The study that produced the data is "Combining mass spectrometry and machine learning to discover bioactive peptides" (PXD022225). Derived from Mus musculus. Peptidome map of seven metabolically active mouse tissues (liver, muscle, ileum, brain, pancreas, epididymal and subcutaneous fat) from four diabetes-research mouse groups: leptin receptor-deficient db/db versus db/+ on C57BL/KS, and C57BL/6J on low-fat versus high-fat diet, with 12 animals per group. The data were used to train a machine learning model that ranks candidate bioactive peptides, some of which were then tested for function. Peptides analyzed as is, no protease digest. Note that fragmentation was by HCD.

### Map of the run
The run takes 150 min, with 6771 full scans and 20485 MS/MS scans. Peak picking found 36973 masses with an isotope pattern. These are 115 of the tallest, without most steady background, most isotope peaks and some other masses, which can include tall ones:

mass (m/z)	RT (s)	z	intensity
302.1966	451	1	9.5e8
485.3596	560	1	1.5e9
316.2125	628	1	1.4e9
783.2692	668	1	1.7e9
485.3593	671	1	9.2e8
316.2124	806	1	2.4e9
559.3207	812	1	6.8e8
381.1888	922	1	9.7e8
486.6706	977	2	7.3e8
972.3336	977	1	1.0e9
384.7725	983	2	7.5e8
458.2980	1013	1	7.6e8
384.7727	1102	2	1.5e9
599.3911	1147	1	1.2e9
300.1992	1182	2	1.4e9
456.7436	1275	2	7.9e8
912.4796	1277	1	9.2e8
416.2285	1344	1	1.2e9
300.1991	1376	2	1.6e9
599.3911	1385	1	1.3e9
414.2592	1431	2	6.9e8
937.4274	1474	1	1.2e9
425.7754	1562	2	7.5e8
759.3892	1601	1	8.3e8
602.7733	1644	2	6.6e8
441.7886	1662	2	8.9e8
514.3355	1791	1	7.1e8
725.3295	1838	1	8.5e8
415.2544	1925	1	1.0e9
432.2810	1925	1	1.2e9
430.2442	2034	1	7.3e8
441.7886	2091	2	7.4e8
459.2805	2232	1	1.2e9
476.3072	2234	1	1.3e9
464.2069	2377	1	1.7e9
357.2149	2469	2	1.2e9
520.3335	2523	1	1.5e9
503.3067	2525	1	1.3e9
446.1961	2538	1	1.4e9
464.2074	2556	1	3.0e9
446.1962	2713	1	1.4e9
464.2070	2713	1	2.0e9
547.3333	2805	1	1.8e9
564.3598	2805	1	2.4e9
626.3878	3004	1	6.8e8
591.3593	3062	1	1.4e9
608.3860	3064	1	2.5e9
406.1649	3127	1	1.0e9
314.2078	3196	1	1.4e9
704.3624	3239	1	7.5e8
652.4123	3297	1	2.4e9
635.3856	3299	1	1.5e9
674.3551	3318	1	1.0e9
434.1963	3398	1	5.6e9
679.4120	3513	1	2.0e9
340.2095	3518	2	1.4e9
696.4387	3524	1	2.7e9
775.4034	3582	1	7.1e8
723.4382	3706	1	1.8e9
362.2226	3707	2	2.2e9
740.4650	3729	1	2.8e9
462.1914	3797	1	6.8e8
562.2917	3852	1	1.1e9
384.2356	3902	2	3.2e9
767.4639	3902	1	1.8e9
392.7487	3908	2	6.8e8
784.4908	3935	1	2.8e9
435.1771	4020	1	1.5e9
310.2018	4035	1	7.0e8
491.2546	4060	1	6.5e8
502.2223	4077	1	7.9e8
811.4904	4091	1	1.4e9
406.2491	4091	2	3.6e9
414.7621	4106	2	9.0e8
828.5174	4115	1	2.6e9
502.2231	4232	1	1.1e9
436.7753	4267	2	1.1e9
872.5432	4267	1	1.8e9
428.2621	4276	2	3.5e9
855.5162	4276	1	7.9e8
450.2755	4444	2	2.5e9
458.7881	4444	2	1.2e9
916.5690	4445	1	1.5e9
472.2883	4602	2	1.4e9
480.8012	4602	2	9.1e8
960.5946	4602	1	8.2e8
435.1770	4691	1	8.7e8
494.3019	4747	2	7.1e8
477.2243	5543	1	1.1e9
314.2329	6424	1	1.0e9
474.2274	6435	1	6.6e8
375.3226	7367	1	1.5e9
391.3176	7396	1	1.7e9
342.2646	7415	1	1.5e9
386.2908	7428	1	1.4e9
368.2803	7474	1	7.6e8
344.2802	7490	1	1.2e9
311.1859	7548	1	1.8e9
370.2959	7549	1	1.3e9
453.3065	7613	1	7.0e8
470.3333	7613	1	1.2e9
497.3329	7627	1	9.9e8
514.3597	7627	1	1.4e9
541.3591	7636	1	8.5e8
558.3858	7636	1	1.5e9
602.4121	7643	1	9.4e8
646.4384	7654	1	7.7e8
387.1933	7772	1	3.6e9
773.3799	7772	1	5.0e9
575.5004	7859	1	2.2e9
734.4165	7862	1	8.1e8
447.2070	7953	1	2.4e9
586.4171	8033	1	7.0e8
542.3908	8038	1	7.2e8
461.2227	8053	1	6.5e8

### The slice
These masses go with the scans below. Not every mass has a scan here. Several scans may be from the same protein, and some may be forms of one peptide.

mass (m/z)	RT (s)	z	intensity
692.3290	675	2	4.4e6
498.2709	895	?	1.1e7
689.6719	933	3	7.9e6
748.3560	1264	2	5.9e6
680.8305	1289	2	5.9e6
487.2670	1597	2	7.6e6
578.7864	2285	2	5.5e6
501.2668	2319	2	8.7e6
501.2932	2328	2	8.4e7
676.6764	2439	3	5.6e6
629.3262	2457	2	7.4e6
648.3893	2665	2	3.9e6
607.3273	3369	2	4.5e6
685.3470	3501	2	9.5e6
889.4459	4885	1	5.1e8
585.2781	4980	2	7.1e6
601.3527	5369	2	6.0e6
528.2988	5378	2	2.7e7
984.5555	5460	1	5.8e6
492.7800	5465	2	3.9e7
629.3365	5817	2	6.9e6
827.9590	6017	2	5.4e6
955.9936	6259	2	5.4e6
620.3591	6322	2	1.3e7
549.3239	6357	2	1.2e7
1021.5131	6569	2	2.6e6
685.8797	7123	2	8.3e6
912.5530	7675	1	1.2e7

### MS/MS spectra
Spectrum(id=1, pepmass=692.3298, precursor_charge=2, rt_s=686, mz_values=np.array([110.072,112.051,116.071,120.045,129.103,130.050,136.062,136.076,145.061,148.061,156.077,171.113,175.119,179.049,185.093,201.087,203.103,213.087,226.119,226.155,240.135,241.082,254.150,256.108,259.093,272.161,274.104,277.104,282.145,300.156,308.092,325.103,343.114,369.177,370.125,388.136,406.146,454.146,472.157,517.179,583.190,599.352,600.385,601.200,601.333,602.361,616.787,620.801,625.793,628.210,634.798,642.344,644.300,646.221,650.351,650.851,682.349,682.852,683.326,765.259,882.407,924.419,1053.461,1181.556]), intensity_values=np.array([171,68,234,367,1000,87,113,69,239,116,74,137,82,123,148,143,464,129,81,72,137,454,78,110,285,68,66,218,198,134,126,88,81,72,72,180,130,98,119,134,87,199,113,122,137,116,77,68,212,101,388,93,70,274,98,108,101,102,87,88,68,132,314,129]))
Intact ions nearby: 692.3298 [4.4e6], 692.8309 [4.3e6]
Annotation: imm H 110.072 | y1+ 116.071 | y2-H2O+ 185.093 | b2+ 201.087 | y2+ 203.103 | a3+ 272.161 | b3-H2O+ 282.145 | b3+ 300.156 | b4-H2O+ 369.177 | b12-H2O++ 625.793 | b12++ 634.798 | parent-H2O++ 683.326 | b9+ 924.419 | b10+ 1053.461 | b11+ 1181.556
Peptide matches: {"[+42.0106]-ASVSTHGNQEKSP": 0.99}

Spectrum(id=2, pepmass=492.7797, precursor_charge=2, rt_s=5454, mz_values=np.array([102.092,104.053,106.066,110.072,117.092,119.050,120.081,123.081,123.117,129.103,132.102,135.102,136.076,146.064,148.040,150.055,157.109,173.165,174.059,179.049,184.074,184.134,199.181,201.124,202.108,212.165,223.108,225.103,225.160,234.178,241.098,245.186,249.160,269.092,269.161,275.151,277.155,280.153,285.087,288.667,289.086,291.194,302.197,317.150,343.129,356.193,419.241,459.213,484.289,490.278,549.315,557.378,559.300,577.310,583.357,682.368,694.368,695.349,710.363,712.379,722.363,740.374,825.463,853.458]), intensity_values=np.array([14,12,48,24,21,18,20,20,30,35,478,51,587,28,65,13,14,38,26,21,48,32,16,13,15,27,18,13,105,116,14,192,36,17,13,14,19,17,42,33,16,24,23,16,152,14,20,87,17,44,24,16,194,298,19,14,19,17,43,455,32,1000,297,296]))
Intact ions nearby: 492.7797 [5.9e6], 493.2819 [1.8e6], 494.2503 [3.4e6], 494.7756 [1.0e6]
Annotation: y1+ 132.102 | imm Y 136.076 | y2+ 245.186 | internal YL-CO 249.160 | internal YL 277.155 | b5-H2O++ 280.153 | b3+ 419.241 | b4+ 490.278 | a5+ 549.315 | b5-H2O+ 559.300 | b5+ 577.310 | a6+ 712.379 | b6-H2O+ 722.363 | b6+ 740.374 | a7+ 825.463 | b7+ 853.458
Peptide matches: {"RYVASYLL": 0.90}

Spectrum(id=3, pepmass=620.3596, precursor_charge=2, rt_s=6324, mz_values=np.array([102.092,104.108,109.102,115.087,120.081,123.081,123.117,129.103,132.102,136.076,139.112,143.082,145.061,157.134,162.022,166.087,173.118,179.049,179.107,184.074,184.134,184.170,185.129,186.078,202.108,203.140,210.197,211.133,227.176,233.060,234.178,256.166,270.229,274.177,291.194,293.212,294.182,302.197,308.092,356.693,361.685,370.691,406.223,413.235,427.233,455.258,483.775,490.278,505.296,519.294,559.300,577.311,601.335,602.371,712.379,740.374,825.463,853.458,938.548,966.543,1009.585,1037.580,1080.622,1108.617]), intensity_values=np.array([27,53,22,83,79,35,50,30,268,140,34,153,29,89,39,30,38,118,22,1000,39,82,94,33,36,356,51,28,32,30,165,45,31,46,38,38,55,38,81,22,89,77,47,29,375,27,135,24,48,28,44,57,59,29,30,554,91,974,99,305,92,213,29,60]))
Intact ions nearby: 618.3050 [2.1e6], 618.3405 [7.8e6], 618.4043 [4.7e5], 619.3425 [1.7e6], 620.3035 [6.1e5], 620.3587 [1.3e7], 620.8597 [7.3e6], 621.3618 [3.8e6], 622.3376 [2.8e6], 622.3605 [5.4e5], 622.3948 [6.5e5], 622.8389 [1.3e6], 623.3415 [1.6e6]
Relative to scan 2, this peptide measures about 255.16 Da heavier. Recurring here: that scan's b4+, b5+, b6+, b7+ and y1+.
Annotation: internal AA-CO 115.087 | y1+ 132.102 | imm Y 136.076 | internal AA 143.082 | y2-H2O+ 185.129 | y2+ 203.140 | internal LL 227.176 | y3-H2O+ 256.166 | y3+ 274.177 | b6-H2O++ 361.685 | b6++ 370.691 | b7++ 427.233 | b8++ 483.775 | b4+ 490.278 | b9++ 519.294 | b5-H2O+ 559.300 | b5+ 577.311 | a6+ 712.379 | b6+ 740.374 | a7+ 825.463 | b7+ 853.458 | a8+ 938.548 | b8+ 966.543 | a9+ 1009.585 | b9+ 1037.580 | a10+ 1080.622 | b10+ 1108.617
Peptide matches: {"RYVASYLLAAL": 0.99}

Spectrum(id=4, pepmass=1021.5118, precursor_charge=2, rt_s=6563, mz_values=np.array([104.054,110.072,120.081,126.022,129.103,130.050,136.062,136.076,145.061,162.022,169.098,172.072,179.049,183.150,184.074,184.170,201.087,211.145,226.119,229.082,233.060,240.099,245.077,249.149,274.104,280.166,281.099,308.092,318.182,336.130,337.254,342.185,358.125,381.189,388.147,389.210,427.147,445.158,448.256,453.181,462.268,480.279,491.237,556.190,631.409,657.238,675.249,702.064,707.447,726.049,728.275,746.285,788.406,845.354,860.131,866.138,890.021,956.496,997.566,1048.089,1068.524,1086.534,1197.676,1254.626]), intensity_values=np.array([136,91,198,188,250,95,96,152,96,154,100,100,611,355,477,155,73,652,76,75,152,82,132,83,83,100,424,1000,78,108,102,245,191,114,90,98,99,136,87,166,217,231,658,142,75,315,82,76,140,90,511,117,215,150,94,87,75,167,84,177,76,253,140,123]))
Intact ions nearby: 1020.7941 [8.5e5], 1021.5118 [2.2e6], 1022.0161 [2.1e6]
Annotation: imm M 104.054 | a2+ 201.087 | b2+ 229.082 | y2+ 281.099 | internal PLM 342.185 | b3+ 358.125 | b4-H2O+ 427.147 | b4+ 445.158 | y4+ 491.237 | b5-H2O+ 556.190 | b6-H2O+ 657.238 | b6+ 675.249 | b7-H2O+ 728.275 | b7+ 746.285 | y7+ 788.406 | b8+ 845.354 | y9+ 956.496 | b10-H2O+ 1068.524 | b10+ 1086.534 | y11+ 1197.676 | b12+ 1254.626
Peptide matches: {"[+42.0106]-ADESETAVKLPAPSLPLMM": 0.99}

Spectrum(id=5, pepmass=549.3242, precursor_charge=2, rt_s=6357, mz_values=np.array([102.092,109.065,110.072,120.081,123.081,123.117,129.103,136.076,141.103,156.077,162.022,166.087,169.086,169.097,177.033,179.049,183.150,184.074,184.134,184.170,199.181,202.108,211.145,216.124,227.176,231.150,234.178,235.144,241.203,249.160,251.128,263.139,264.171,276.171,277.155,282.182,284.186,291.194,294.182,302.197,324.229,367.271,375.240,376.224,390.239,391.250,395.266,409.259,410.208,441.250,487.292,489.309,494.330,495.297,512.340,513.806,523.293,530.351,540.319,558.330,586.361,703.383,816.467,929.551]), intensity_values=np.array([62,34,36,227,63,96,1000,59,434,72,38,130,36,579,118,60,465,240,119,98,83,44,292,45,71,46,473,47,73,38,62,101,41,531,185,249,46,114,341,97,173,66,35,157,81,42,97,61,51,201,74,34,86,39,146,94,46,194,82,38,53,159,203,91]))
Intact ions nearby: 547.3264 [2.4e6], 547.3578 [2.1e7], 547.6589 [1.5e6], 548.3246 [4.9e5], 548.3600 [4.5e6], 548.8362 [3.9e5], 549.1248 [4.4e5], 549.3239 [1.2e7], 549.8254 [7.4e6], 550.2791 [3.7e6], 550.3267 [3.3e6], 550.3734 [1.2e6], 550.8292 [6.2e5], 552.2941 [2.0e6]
Annotation: imm F 120.081 | imm Y 136.076 | a2+ 141.103 | y1+ 166.087 | b2+ 169.097 | b3-H2O+ 264.171 | y2-H2O+ 276.171 | y2-NH3+ 277.155 | b3+ 282.182 | y2+ 294.182 | internal PIL 324.229 | a4+ 367.271 | internal VFK 375.240 | internal LYV 376.224 | internal ILY 390.239 | b4+ 395.266 | internal YVF 410.208 | y3+ 441.250 | internal PILY 487.292 | internal ILYV 489.309 | y8++ 513.806 | y4-NH3+ 523.293 | y4+ 540.319 | b5+ 558.330 | internal PILYV 586.361 | y5+ 703.383 | y6+ 816.467 | y7+ 929.551
Peptide matches: {"APILYVFKF": 0.99}

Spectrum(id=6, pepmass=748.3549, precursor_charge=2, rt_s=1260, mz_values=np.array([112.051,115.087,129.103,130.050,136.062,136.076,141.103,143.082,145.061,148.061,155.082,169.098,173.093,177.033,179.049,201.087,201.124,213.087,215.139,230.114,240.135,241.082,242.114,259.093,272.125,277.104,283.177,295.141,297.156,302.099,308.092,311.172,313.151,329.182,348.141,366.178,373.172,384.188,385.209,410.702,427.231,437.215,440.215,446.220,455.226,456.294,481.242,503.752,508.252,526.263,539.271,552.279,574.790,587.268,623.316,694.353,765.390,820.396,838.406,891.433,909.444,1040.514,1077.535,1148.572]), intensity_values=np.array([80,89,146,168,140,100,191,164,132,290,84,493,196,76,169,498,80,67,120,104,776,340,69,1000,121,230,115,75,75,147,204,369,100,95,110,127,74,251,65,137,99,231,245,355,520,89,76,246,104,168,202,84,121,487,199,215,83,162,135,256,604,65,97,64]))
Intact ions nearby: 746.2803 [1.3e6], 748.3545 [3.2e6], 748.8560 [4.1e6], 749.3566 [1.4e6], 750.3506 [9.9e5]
Annotation: internal AA-CO 115.087 | y1-H2O+ 130.050 | a2+ 141.103 | internal AA 143.082 | internal GS 145.061 | y1+ 148.061 | internal PG 155.082 | b2+ 169.098 | internal AE-CO 173.093 | internal AE 201.087 | internal SAA 230.114 | internal AAP 240.135 | internal PGS 242.114 | y2-H2O+ 259.093 | internal AAE 272.125 | y2+ 277.104 | b4-H2O+ 295.141 | internal PAAG 297.156 | internal AAPA 311.172 | b4+ 313.151 | y3+ 348.141 | b5-H2O+ 366.178 | b5+ 384.188 | a6+ 427.231 | b6-H2O+ 437.215 | internal PAAAE 440.215 | b6+ 455.226 | internal PGSAAP 481.242 | b7+ 552.279 | y6+ 587.268 | b8+ 623.316 | b9+ 694.353 | b11-H2O+ 820.396 | b11+ 838.406 | b12-H2O+ 891.433 | b12+ 909.444 | b14+ 1077.535 | b15+ 1148.572
Peptide matches: {"APGSAAPAAGSAPAAAEE": 0.99}

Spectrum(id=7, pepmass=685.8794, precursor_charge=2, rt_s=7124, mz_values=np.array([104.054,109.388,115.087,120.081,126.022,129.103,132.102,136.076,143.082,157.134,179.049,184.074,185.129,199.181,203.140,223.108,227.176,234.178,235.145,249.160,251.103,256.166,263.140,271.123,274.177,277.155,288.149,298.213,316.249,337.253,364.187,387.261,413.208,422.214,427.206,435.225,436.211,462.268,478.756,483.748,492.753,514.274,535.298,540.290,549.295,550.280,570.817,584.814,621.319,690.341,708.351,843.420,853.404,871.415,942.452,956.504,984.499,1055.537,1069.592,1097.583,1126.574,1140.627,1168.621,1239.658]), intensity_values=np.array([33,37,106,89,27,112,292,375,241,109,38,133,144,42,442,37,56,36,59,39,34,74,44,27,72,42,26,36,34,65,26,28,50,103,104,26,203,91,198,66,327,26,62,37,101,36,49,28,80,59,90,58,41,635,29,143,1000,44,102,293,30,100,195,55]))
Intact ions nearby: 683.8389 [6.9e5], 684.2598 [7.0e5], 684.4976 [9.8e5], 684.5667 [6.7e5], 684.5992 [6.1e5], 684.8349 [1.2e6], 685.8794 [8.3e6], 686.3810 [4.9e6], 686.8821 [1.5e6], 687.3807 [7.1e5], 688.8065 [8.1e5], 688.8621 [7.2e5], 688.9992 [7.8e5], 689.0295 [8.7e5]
Compared with scan 3, the neutral mass is about 131.04 Da heavier. Shared peaks include that scan's y1+, y2+ and y3+. Moved by the same mass, divided by the ion's charge: that scan's b4+ to 621.319 (b5+ here), b5+ to 708.351 (b6+ here), b6+ to 871.415 (b7+ here), b6++ to 436.211 (b7++ here), b7+ to 984.499 (b8+ here).
Annotation: imm M 104.054 | internal AA-CO 115.087 | y1+ 132.102 | imm Y 136.076 | internal AA 143.082 | y2-H2O+ 185.129 | internal LL-CO 199.181 | y2+ 203.140 | internal SY-CO 223.108 | internal LL 227.176 | internal YV-CO 235.145 | internal YL-CO 249.160 | internal SY 251.103 | y3-H2O+ 256.166 | internal YV 263.140 | b2-NH3+ 271.123 | y3+ 274.177 | internal YL 277.155 | b2+ 288.149 | internal LLA 298.213 | internal SYL 364.187 | y4+ 387.261 | b7-H2O++ 427.206 | internal ASYL 435.225 | b7++ 436.211 | b8-H2O++ 483.748 | b8++ 492.753 | b9-H2O++ 540.290 | b9++ 549.295 | b4+ 550.280 | b10++ 584.814 | b5+ 621.319 | b6-H2O+ 690.341 | b6+ 708.351 | a7+ 843.420 | b7-H2O+ 853.404 | b7+ 871.415 | a8+ 956.504 | b8+ 984.499 | a9+ 1069.592 | b9+ 1097.583 | a10+ 1140.627 | b10+ 1168.621 | b11+ 1239.658
Peptide matches: {"MRYVASYLLAAL": 0.99}

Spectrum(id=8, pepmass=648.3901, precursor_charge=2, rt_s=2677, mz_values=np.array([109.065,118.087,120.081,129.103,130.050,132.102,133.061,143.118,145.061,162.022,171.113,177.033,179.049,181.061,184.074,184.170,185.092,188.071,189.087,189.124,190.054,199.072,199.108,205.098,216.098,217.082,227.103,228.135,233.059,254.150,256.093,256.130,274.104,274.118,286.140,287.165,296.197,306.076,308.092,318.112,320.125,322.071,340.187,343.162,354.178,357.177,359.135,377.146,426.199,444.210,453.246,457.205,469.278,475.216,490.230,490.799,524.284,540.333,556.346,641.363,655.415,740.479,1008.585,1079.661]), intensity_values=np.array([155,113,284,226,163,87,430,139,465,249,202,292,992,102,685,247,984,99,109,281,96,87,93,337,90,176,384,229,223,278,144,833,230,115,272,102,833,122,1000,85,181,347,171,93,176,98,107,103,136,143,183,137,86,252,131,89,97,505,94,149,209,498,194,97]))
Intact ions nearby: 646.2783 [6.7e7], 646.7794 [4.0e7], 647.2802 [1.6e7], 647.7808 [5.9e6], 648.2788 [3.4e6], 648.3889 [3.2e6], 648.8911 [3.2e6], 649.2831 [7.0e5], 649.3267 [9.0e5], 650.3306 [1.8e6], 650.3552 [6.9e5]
Annotation: y1+ 118.087 | a2+ 129.103 | y2-H2O+ 171.113 | y2+ 189.124 | b11++ 469.278 | b6+ 556.346 | y8+ 641.363 | b7+ 655.415 | b12+ 1008.585
Peptide matches: {"VGKLASVPAGGAVAV": 0.90}

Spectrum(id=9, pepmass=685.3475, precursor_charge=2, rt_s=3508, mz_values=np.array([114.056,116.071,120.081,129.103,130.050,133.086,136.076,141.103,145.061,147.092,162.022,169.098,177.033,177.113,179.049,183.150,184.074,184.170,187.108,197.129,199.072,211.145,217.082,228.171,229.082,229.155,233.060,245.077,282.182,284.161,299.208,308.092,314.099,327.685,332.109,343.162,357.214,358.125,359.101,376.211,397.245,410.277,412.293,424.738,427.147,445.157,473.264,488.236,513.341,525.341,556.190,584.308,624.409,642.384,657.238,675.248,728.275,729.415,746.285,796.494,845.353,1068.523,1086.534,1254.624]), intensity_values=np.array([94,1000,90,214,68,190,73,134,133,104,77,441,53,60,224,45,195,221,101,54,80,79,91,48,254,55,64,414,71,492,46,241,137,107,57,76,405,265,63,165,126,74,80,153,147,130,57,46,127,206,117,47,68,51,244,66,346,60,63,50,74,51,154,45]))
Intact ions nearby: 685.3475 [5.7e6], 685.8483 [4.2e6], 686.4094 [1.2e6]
Relative to scan 4, this peptide measures about 672.33 Da lighter. Shared peaks include scan 4's b2+, b3+, b4+, b6+, b7+, b8+, b10+ and b12+. Shifted by that mass: scan 4's y9+ to 284.161 (y3+ here), y11+ to 525.341 (y5+ here).
Annotation: b1+ 114.056 | y1+ 116.071 | y2-H2O+ 169.098 | internal LP-CO 183.150 | y2+ 187.108 | internal ES-H2O 199.072 | internal LP 211.145 | internal ES 217.082 | internal VK 228.171 | b2+ 229.082 | internal DE 245.077 | internal LPA 282.182 | y3+ 284.161 | internal AVK 299.208 | internal DES-H2O 314.099 | internal DES 332.109 | b3+ 358.125 | y4+ 397.245 | internal KLPA 410.277 | internal AVKL 412.293 | b4-H2O+ 427.147 | b4+ 445.157 | y5+ 525.341 | b5-H2O+ 556.190 | y6+ 624.409 | b6-H2O+ 657.238 | b6+ 675.248 | b7-H2O+ 728.275 | b7+ 746.285 | y8+ 796.494 | b8+ 845.353 | b10-H2O+ 1068.523 | b10+ 1086.534 | b12+ 1254.624
Peptide matches: {"[+42.0106]-ADESETAVKLPAP": 0.99}

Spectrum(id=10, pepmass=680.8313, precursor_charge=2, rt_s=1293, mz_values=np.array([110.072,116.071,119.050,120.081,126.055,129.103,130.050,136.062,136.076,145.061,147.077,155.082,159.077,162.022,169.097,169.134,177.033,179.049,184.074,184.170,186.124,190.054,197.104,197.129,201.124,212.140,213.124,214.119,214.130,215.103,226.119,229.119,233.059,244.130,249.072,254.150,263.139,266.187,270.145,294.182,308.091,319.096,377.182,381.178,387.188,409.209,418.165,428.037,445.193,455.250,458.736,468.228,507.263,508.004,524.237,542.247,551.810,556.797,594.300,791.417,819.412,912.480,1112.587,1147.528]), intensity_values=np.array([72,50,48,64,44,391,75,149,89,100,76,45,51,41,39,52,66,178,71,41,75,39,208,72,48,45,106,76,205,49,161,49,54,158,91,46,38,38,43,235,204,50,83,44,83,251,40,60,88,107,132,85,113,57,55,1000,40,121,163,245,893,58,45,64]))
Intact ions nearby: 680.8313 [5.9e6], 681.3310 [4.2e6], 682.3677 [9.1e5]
Annotation: internal PG 155.082 | internal PV-CO 169.134 | b2-NH3+ 197.104 | internal PV 197.129 | b2+ 214.130 | internal VD 215.103 | internal PQ 226.119 | y2+ 249.072 | internal PPV 294.182 | internal PGPE 381.178 | internal PPVD 409.209 | y4+ 445.193 | b9++ 458.736 | b10++ 507.263 | y5-H2O+ 524.237 | y5+ 542.247 | b11++ 556.797 | b6+ 594.300 | a8+ 791.417 | b8+ 819.412 | b11+ 1112.587 | y11+ 1147.528
Peptide matches: {"GRPGPEPQPPVDD": 0.99}

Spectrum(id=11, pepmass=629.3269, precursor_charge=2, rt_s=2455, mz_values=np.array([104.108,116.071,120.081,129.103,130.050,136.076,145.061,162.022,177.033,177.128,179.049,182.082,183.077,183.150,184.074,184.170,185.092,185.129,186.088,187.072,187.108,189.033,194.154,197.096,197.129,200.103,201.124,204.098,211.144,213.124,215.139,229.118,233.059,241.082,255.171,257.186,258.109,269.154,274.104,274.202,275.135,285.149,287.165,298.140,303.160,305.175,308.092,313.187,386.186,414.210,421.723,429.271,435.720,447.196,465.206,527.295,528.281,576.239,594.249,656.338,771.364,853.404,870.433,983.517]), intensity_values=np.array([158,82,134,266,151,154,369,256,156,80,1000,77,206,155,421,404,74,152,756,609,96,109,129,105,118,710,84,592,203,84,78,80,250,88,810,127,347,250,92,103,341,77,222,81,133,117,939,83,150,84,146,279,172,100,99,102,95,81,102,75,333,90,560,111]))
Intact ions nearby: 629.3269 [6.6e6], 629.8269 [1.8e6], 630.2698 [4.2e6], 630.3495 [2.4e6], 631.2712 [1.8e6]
Annotation: y2-H2O+ 186.088 | y2-NH3+ 187.072 | y2+ 204.098 | y3-NH3+ 258.109 | y3+ 275.135 | internal IAQ 313.187 | b7++ 386.186 | b4+ 414.210 | b8++ 435.720 | b5+ 527.295 | b6+ 656.338 | b7+ 771.364 | b8-NH3+ 853.404 | b8+ 870.433 | b9+ 983.517
Peptide matches: {"NGKNIEDVIAQG": 0.99}

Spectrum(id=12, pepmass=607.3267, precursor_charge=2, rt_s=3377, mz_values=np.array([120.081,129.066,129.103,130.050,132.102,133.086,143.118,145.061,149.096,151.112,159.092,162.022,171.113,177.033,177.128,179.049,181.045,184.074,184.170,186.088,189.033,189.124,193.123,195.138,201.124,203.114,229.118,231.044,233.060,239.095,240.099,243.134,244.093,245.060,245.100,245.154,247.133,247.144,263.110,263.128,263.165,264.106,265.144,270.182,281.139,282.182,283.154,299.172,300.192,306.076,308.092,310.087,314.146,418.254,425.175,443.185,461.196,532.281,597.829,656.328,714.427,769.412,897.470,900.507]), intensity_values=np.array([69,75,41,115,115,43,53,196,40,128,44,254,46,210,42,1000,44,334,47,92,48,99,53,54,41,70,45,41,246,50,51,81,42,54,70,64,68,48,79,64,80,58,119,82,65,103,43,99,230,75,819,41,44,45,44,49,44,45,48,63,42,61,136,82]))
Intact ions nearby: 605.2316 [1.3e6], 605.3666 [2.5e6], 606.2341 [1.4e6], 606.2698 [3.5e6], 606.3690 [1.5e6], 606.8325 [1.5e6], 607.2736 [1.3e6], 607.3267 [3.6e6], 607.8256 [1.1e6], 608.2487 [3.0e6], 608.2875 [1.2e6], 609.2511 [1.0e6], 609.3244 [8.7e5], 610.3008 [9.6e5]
Annotation: b2+ 129.066 | y1+ 132.102 | imm W 159.092 | y2-H2O+ 171.113 | b3+ 186.088 | y2+ 189.124 | y3-H2O+ 299.172 | b4+ 314.146 | b6+ 656.328 | y6+ 714.427 | b7+ 769.412 | b8+ 897.470 | y7+ 900.507
Peptide matches: {"AGGQWRLQQGL": 0.90}

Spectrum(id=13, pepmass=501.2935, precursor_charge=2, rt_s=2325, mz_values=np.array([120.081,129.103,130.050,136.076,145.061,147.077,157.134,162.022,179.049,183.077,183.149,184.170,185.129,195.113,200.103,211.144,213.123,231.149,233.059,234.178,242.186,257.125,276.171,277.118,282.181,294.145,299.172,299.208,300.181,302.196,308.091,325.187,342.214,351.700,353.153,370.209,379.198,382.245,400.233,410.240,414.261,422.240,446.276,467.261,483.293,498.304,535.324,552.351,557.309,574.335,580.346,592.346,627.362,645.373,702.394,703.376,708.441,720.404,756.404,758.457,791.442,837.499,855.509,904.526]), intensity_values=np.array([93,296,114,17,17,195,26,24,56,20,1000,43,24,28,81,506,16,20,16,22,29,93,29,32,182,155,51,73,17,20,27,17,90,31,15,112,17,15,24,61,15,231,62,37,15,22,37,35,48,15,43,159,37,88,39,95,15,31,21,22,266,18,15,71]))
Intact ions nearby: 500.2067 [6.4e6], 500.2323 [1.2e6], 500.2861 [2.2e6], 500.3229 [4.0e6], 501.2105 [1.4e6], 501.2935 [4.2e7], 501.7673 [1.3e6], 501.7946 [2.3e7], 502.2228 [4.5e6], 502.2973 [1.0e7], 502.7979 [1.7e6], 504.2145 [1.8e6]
Annotation: imm F 120.081 | y1-NH3+ 130.050 | y1+ 147.077 | internal LA-CO 157.134 | a2+ 183.149 | internal LA 185.129 | internal AQ 200.103 | b2+ 211.144 | internal IK 242.186 | internal AQG 257.125 | internal KF 276.171 | y2-NH3+ 277.118 | b3+ 282.181 | y2+ 294.145 | internal QGI 299.172 | internal GIK 299.208 | internal LAQG 370.209 | a4+ 382.245 | b4+ 410.240 | y3+ 422.240 | internal GIKF 446.276 | b5+ 467.261 | y4+ 535.324 | a6+ 552.351 | b6+ 580.346 | y5+ 592.346 | y6-NH3+ 703.376 | b7+ 708.441 | y6+ 720.404 | y7+ 791.442 | b8-H2O+ 837.499 | b8+ 855.509 | y8+ 904.526
Peptide matches: {"PLAQGIKFQ": 0.99}

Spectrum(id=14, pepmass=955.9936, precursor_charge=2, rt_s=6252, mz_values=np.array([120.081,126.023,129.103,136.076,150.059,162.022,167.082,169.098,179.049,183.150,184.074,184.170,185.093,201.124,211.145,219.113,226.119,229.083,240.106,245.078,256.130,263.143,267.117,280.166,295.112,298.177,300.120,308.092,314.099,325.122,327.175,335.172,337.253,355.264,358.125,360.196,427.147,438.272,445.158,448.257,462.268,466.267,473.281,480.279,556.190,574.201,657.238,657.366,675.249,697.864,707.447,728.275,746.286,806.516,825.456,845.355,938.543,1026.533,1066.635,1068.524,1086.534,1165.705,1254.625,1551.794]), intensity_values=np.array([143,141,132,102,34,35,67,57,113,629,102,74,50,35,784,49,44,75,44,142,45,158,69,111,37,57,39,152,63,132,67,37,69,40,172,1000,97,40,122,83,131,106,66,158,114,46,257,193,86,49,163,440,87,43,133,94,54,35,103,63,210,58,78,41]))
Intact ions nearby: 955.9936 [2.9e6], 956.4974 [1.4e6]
Against scan 4, the neutral mass is about 131.04 Da lighter. Recurring here: scan 4's b2+, b3+, b4+, b6+, b7+, b8+, b10+ and b12+. Shifted by that mass: scan 4's y2+ to 150.059 (y1+ here), y4+ to 360.196 (y3+ here), y7+ to 657.366 (y6+ here), y9+ to 825.456 (y8+ here), y11+ to 1066.635 (y10+ here).
Annotation: y1+ 150.059 | internal PS-H2O 167.082 | internal PA 169.098 | internal LP-CO 183.150 | internal PS 185.093 | internal SL 201.124 | internal LP 211.145 | b2+ 229.083 | internal DE 245.078 | internal APS 256.130 | y2+ 263.143 | internal PSL-H2O 280.166 | internal PSL 298.177 | b3+ 358.125 | y3+ 360.196 | b4-H2O+ 427.147 | b4+ 445.158 | internal PAPSL 466.267 | y4+ 473.281 | b5-H2O+ 556.190 | b5+ 574.201 | b6-H2O+ 657.238 | y6+ 657.366 | b6+ 675.249 | b7-H2O+ 728.275 | b7+ 746.286 | y8+ 825.456 | b8+ 845.355 | y9+ 938.543 | y10+ 1066.635 | b10-H2O+ 1068.524 | b10+ 1086.534 | y11+ 1165.705 | b12+ 1254.625 | b15+ 1551.794
Peptide matches: {"[+42.0106]-ADESETAVKLPAPSLPLM": 0.99}

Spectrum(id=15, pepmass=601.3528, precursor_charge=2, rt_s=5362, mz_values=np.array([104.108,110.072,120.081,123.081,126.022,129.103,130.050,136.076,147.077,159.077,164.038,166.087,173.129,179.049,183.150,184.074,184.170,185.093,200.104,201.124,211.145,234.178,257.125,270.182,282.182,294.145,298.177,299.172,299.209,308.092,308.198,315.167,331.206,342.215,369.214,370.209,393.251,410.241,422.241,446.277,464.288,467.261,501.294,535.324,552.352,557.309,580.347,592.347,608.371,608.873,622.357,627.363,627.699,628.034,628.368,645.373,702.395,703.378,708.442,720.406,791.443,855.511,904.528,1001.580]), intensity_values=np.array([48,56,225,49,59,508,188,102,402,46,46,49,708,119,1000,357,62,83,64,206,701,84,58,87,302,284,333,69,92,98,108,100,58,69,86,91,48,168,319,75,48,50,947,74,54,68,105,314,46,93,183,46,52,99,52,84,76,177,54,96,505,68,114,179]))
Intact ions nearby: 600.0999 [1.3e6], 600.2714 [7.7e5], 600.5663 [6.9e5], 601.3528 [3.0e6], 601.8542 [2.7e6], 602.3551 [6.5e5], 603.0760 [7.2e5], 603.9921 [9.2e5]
Compared with scan 13, the neutral mass is about 200.12 Da heavier. Shared peaks include that scan's y1+, y2+, y3+, y4+, y5+, y6+, y7+ and y8+.
Annotation: imm F 120.081 | y1-NH3+ 130.050 | y1+ 147.077 | a2+ 173.129 | internal LP-CO 183.150 | internal AQ 200.104 | b2+ 201.124 | internal LP 211.145 | internal AQG 257.125 | a3+ 270.182 | internal PLA 282.182 | y2+ 294.145 | b3+ 298.177 | internal QGI 299.172 | internal GIK 299.209 | internal LAQG 370.209 | b4-H2O+ 393.251 | internal PLAQ 410.241 | y3+ 422.241 | internal GIKF 446.277 | b5-H2O+ 464.288 | internal PLAQG 467.261 | y9++ 501.294 | y4+ 535.324 | internal PLAQGI 580.347 | y5+ 592.347 | y6-NH3+ 703.378 | y6+ 720.406 | y7+ 791.443 | y8+ 904.528 | y9+ 1001.580
Peptide matches: {"SLPLAQGIKFQ": 0.99}

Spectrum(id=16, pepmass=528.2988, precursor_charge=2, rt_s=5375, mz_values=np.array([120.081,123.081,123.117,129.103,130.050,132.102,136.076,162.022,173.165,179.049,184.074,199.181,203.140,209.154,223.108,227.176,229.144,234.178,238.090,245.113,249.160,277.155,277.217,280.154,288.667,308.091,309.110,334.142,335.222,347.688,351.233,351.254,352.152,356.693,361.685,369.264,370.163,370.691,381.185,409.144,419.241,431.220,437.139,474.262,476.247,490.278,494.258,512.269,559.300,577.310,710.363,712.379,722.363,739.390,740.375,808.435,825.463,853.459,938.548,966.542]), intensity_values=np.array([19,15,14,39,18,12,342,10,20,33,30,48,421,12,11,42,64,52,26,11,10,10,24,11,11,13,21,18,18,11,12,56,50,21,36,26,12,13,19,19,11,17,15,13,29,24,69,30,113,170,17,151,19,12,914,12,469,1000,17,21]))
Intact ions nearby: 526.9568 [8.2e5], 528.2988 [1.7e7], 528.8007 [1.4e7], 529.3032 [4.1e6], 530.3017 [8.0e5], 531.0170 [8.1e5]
Against scan 2, the neutral mass is about 71.04 Da heavier. Recurring here: that scan's b3+, b4+, b5+, b6+ and b7+. Moved by the same mass: that scan's y1+ to 203.140 (y2+ here).
Annotation: imm Y 136.076 | internal LL-CO 199.181 | y2+ 203.140 | internal LL 227.176 | internal YL-CO 249.160 | internal YL 277.155 | b5-H2O++ 280.154 | b6-H2O++ 361.685 | b6++ 370.691 | b3+ 419.241 | b4+ 490.278 | b5-H2O+ 559.300 | b5+ 577.310 | a6+ 712.379 | b6-H2O+ 722.363 | b6+ 740.375 | a7+ 825.463 | b7+ 853.459 | a8+ 938.548 | b8+ 966.542
Peptide matches: {"RYVASYLLA": 0.99}

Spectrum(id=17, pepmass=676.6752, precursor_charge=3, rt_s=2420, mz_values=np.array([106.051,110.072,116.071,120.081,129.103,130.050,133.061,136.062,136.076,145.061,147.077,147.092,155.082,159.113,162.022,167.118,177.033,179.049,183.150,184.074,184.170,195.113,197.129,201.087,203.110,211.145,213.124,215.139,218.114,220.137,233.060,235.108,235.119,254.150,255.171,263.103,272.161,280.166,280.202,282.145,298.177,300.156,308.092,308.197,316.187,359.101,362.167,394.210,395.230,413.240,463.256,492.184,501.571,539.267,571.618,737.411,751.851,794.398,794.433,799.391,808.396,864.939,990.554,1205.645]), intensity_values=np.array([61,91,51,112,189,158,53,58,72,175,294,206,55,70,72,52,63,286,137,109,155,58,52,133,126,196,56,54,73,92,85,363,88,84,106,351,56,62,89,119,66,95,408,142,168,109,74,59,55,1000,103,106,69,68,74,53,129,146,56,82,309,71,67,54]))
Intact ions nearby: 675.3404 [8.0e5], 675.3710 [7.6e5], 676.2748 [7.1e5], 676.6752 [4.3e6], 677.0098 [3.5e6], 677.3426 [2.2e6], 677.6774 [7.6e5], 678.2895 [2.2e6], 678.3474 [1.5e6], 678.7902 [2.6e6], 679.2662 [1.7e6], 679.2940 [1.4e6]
Annotation: y1+ 106.051 | imm H 110.072 | b2+ 201.087 | a3+ 272.161 | b3-H2O+ 282.145 | y3-H2O+ 298.177 | b3+ 300.156 | internal LPP 308.197 | y3+ 316.187 | y4-H2O+ 395.230 | y4+ 413.240 | b14++ 751.851 | b15-H2O++ 799.391 | b15++ 808.396 | y16++ 864.939
Peptide matches: {"[+42.0106]-ASVSTHGNQEKSPHLPPLS": 0.90}

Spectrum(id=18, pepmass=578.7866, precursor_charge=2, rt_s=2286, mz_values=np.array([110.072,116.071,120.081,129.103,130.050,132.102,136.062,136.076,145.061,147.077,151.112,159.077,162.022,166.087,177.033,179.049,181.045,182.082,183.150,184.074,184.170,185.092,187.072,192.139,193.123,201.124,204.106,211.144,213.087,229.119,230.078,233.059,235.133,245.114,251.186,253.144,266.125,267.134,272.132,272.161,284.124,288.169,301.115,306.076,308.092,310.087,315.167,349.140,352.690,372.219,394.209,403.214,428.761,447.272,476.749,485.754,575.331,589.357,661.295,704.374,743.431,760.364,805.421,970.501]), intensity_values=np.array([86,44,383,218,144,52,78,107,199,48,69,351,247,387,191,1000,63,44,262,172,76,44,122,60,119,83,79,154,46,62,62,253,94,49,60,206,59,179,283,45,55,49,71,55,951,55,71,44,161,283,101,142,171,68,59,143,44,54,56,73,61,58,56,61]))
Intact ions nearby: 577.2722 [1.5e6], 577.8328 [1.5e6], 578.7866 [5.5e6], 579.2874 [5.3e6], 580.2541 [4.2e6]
Annotation: imm H 110.072 | imm F 120.081 | a2+ 159.077 | y1+ 166.087 | b2+ 187.072 | y2+ 267.134 | b3+ 284.124 | internal PIVH 447.272 | y8-H2O++ 476.749 | y8++ 485.754 | internal PIVHQ 575.331 | y5+ 661.295 | internal PIVHQE 704.374 | y6+ 760.364 | y8+ 970.501
Peptide matches: {"DAPIVHQETF": 0.95}

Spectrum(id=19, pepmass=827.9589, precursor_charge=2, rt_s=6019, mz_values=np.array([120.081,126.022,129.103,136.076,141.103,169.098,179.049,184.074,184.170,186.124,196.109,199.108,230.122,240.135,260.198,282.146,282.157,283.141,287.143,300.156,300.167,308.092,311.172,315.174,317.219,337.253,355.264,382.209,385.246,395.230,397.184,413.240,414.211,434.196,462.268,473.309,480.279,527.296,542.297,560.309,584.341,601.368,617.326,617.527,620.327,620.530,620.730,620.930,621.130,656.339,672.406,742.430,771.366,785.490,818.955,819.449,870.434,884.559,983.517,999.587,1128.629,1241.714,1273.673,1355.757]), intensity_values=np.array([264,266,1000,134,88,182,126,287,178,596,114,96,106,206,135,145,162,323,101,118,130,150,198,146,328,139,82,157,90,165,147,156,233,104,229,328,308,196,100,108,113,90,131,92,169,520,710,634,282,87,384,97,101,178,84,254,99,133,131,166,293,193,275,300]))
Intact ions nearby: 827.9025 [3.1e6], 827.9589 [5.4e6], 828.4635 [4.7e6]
Compared with scan 11, this peptide measures about 397.26 Da heavier. The peaks in common include scan 11's b4+, b5+, b6+, b7+, b8+ and b9+. Moved by the same mass: scan 11's y2+ to 601.368 (y6+ here), y3+ to 672.406 (y7+ here).
Annotation: y2+ 260.198 | b3-H2O+ 282.157 | b3-NH3+ 283.141 | b3+ 300.167 | y3+ 317.219 | b4-NH3+ 397.184 | b4+ 414.211 | y5+ 473.309 | b5+ 527.296 | y6-NH3+ 584.341 | y6+ 601.368 | b12++ 620.327 | b6+ 656.339 | y7+ 672.406 | y14++ 742.430 | b7+ 771.366 | y8+ 785.490 | parent-H2O++ 818.955 | parent-NH3++ 819.449 | b8+ 870.434 | y9+ 884.559 | b9+ 983.517 | y10+ 999.587 | y11+ 1128.629 | y12+ 1241.714 | y13+ 1355.757
Peptide matches: {"NGKNIEDVIAQGVGKL": 0.99}

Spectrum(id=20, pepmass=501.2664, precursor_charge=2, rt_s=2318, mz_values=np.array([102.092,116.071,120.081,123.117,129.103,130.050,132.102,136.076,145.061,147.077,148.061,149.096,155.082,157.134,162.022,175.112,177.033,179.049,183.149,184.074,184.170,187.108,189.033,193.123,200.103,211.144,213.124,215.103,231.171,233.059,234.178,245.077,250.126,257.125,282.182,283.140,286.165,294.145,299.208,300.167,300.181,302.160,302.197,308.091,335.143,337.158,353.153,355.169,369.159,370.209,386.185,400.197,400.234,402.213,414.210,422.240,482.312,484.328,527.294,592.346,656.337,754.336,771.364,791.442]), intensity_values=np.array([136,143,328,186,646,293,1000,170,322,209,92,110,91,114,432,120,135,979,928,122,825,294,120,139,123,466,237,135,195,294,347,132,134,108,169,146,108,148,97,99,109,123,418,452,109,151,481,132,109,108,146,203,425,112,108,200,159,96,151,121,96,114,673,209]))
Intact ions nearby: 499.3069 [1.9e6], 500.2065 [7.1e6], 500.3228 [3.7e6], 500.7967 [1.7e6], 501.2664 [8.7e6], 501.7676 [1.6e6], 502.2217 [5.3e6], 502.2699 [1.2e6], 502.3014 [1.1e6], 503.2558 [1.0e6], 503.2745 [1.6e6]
Against scan 11, the neutral mass is about 256.12 Da lighter. Recurring here: scan 11's b4+, b5+, b6+, b7+ and b7++.
Annotation: y1+ 132.102 | y2+ 231.171 | b3-NH3+ 283.140 | b3+ 300.167 | b7++ 386.185 | b4+ 414.210 | b5+ 527.294 | b6+ 656.337 | b7-NH3+ 754.336 | b7+ 771.364
Peptide matches: {"NGKNIEDVI": 0.98}
Probable second peptide in the scan: PLAQGIKFQ [z=2] - y1+ 147.077 | b2+ 211.144 | b3+ 282.182 | y2+ 294.145 | y3+ 422.240 | y5+ 592.346 | y7+ 791.442

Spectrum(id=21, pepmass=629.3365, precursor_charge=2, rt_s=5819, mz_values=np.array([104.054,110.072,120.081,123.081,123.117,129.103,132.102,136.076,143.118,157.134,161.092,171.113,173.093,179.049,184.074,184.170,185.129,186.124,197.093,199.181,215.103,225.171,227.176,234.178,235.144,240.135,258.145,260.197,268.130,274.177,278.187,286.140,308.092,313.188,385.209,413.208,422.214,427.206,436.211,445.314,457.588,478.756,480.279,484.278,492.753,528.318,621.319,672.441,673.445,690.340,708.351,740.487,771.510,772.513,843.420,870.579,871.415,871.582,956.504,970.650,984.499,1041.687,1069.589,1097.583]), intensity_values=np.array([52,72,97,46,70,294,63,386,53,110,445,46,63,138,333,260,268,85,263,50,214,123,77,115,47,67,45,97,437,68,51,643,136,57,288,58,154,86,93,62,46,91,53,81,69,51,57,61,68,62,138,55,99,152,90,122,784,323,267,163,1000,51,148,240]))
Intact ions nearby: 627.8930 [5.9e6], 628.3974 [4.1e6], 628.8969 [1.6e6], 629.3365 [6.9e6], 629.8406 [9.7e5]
Compared with scan 7, this peptide measures about 113.09 Da lighter. Shared peaks include that scan's b5+, b6+, b7+, b7++, b8+, b8++ and b9+. Shifted by that mass: that scan's y3+ to 161.092 (y2+ here), y4+ to 274.177 (y3+ here).
Annotation: imm M 104.054 | imm Y 136.076 | y2+ 161.092 | internal VAS-H2O 240.135 | internal VAS 258.145 | y3+ 274.177 | b7-H2O++ 427.206 | b7++ 436.211 | b8++ 492.753 | b5+ 621.319 | b6-H2O+ 690.340 | b6+ 708.351 | a7+ 843.420 | b7+ 871.415 | a8+ 956.504 | b8+ 984.499 | a9+ 1069.589 | b9+ 1097.583
Peptide matches: {"MRYVASYLLAA": 0.90}

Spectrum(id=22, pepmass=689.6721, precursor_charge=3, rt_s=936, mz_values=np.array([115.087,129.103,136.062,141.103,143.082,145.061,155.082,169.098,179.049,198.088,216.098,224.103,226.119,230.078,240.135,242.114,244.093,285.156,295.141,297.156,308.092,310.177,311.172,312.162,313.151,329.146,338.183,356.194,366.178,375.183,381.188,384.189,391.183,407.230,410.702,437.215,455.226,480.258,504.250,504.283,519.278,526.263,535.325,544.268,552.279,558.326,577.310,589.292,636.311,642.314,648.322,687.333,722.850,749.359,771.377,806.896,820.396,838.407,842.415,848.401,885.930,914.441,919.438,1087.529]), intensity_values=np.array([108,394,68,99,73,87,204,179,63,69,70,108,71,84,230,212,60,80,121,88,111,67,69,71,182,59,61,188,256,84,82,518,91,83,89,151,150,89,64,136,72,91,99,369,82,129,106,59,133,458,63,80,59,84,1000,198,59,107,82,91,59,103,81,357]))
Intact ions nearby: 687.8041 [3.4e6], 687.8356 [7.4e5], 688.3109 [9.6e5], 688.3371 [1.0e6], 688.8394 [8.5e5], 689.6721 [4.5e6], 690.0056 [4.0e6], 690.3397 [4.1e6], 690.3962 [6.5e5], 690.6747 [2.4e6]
Annotation: a2+ 115.087 | internal AP-CO 141.103 | b2+ 143.082 | internal GS 145.061 | internal PG 155.082 | internal AP 169.098 | internal GSA-H2O 198.088 | internal GSA 216.098 | internal PGS-H2O 224.103 | internal APG 226.119 | b3+ 240.135 | internal PGS 242.114 | b4+ 297.156 | internal AAPA 311.172 | internal APGS 313.151 | a5+ 356.194 | b5-H2O+ 366.178 | b5+ 384.189 | y3+ 391.183 | b6-H2O+ 437.215 | b6+ 455.226 | y4+ 519.278 | b7+ 526.263 | y10++ 544.268 | y21+++ 642.314 | y5+ 648.322 | y14++ 687.333 | y15++ 722.850 | y16++ 771.377 | y17++ 806.896 | y18++ 842.415 | y7+ 848.401 | y19++ 885.930 | y20++ 914.441 | y8+ 919.438 | y10+ 1087.529
Peptide matches: {"AAPGSAAPAAGSAPAAAEEKKDE": 0.99}

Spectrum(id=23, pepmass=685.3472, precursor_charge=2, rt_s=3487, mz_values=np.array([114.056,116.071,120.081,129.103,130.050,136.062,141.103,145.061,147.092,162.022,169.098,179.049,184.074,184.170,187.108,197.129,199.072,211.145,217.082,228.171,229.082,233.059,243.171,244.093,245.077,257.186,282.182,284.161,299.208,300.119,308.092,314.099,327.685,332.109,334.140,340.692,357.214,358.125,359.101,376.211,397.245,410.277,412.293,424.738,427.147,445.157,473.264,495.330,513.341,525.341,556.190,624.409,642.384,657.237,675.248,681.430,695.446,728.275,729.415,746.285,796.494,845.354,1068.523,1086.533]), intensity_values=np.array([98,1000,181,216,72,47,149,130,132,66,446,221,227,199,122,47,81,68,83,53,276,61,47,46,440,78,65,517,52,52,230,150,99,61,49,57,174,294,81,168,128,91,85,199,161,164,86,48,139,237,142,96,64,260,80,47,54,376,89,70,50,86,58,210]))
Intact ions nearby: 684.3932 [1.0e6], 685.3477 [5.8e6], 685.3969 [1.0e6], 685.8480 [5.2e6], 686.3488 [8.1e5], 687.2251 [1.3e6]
Same precursor as scan 9 and at about the same time. Recurring here: that scan's b10+, y1+, y2+, y3+, y4+, y5+, y6+ and y8+.
Annotation: b1+ 114.056 | y1+ 116.071 | y2-H2O+ 169.098 | y2+ 187.108 | internal ES-H2O 199.072 | internal LP 211.145 | internal ES 217.082 | internal VK 228.171 | b2+ 229.082 | internal DE 245.077 | internal LPA 282.182 | y3+ 284.161 | internal AVK 299.208 | internal DES-H2O 314.099 | internal DES 332.109 | b3+ 358.125 | y4+ 397.245 | internal KLPA 410.277 | internal AVKL 412.293 | b4-H2O+ 427.147 | b4+ 445.157 | y5+ 525.341 | b5-H2O+ 556.190 | y6+ 624.409 | b6-H2O+ 657.237 | b6+ 675.248 | y7+ 695.446 | b7-H2O+ 728.275 | b7+ 746.285 | y8+ 796.494 | b8+ 845.354 | b10-H2O+ 1068.523 | b10+ 1086.533
Peptide matches: {"[+42.0106]-ADESETAVKLPAP": 0.99}

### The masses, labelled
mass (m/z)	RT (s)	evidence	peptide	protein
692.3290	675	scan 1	[+42.0106]-ASVSTHGNQEKSP	Ociad2
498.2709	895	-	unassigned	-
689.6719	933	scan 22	AAPGSAAPAAGSAPAAAEEKKDE	Rplp2
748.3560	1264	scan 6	APGSAAPAAGSAPAAAEE	Rplp2
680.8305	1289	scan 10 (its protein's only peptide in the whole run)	GRPGPEPQPPVDD	Letm1 (rests on one peptide)
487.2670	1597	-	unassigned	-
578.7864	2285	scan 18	DAPIVHQETF	Aldh7a1
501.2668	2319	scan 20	NGKNIEDVI	Rplp2
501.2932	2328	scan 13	PLAQGIKFQ	Aldh7a1
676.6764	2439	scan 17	[+42.0106]-ASVSTHGNQEKSPHLPPLS	Ociad2
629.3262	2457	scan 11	NGKNIEDVIAQG	Rplp2
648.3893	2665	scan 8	VGKLASVPAGGAVAV	Rplp2
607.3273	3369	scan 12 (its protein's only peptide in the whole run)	AGGQWRLQQGL	Mrpl52 (rests on one peptide)
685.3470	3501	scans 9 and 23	[+42.0106]-ADESETAVKLPAP	Nmt1
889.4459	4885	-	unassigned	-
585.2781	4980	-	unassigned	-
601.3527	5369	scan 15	SLPLAQGIKFQ	Aldh7a1
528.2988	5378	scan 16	RYVASYLLA	Rplp2
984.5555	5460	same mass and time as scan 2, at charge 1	RYVASYLL	Rplp2
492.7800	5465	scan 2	RYVASYLL	Rplp2
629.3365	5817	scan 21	MRYVASYLLAA	Rplp2
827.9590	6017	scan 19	NGKNIEDVIAQGVGKL	Rplp2
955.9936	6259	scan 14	[+42.0106]-ADESETAVKLPAPSLPLM	Nmt1
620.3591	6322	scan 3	RYVASYLLAAL	Rplp2
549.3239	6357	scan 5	APILYVFKF	Aldh7a1
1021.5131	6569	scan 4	[+42.0106]-ADESETAVKLPAPSLPLMM	Nmt1
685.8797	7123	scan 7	MRYVASYLLAAL	Rplp2
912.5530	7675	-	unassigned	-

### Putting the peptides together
- Scans 1 and 17: 2 peptides of OCIA domain-containing protein 2 (Ociad2, Q9D8W7). These scans cover residues 2-20 of its 154 residues.
- Scans 2, 3, 6, 7, 8, 11, 16, 19, 20, 21 and 22: 11 peptides of Large ribosomal subunit protein P2 (Rplp2, P99027). These scans cover residues 1-12, 47-73 and 75-97 of its 115 residues.
- Scans 4, 9, 14 and 23: 3 peptides of Glycylpeptide N-tetradecanoyltransferase 1 (Nmt1, O70310). These scans cover residues 2-20 of its 496 residues.
- Scans 5, 13, 15 and 18: 4 peptides of Alpha-aminoadipic semialdehyde dehydrogenase (Aldh7a1, Q9DBF1). These scans cover residues 420-438 and 529-539 of its 539 residues.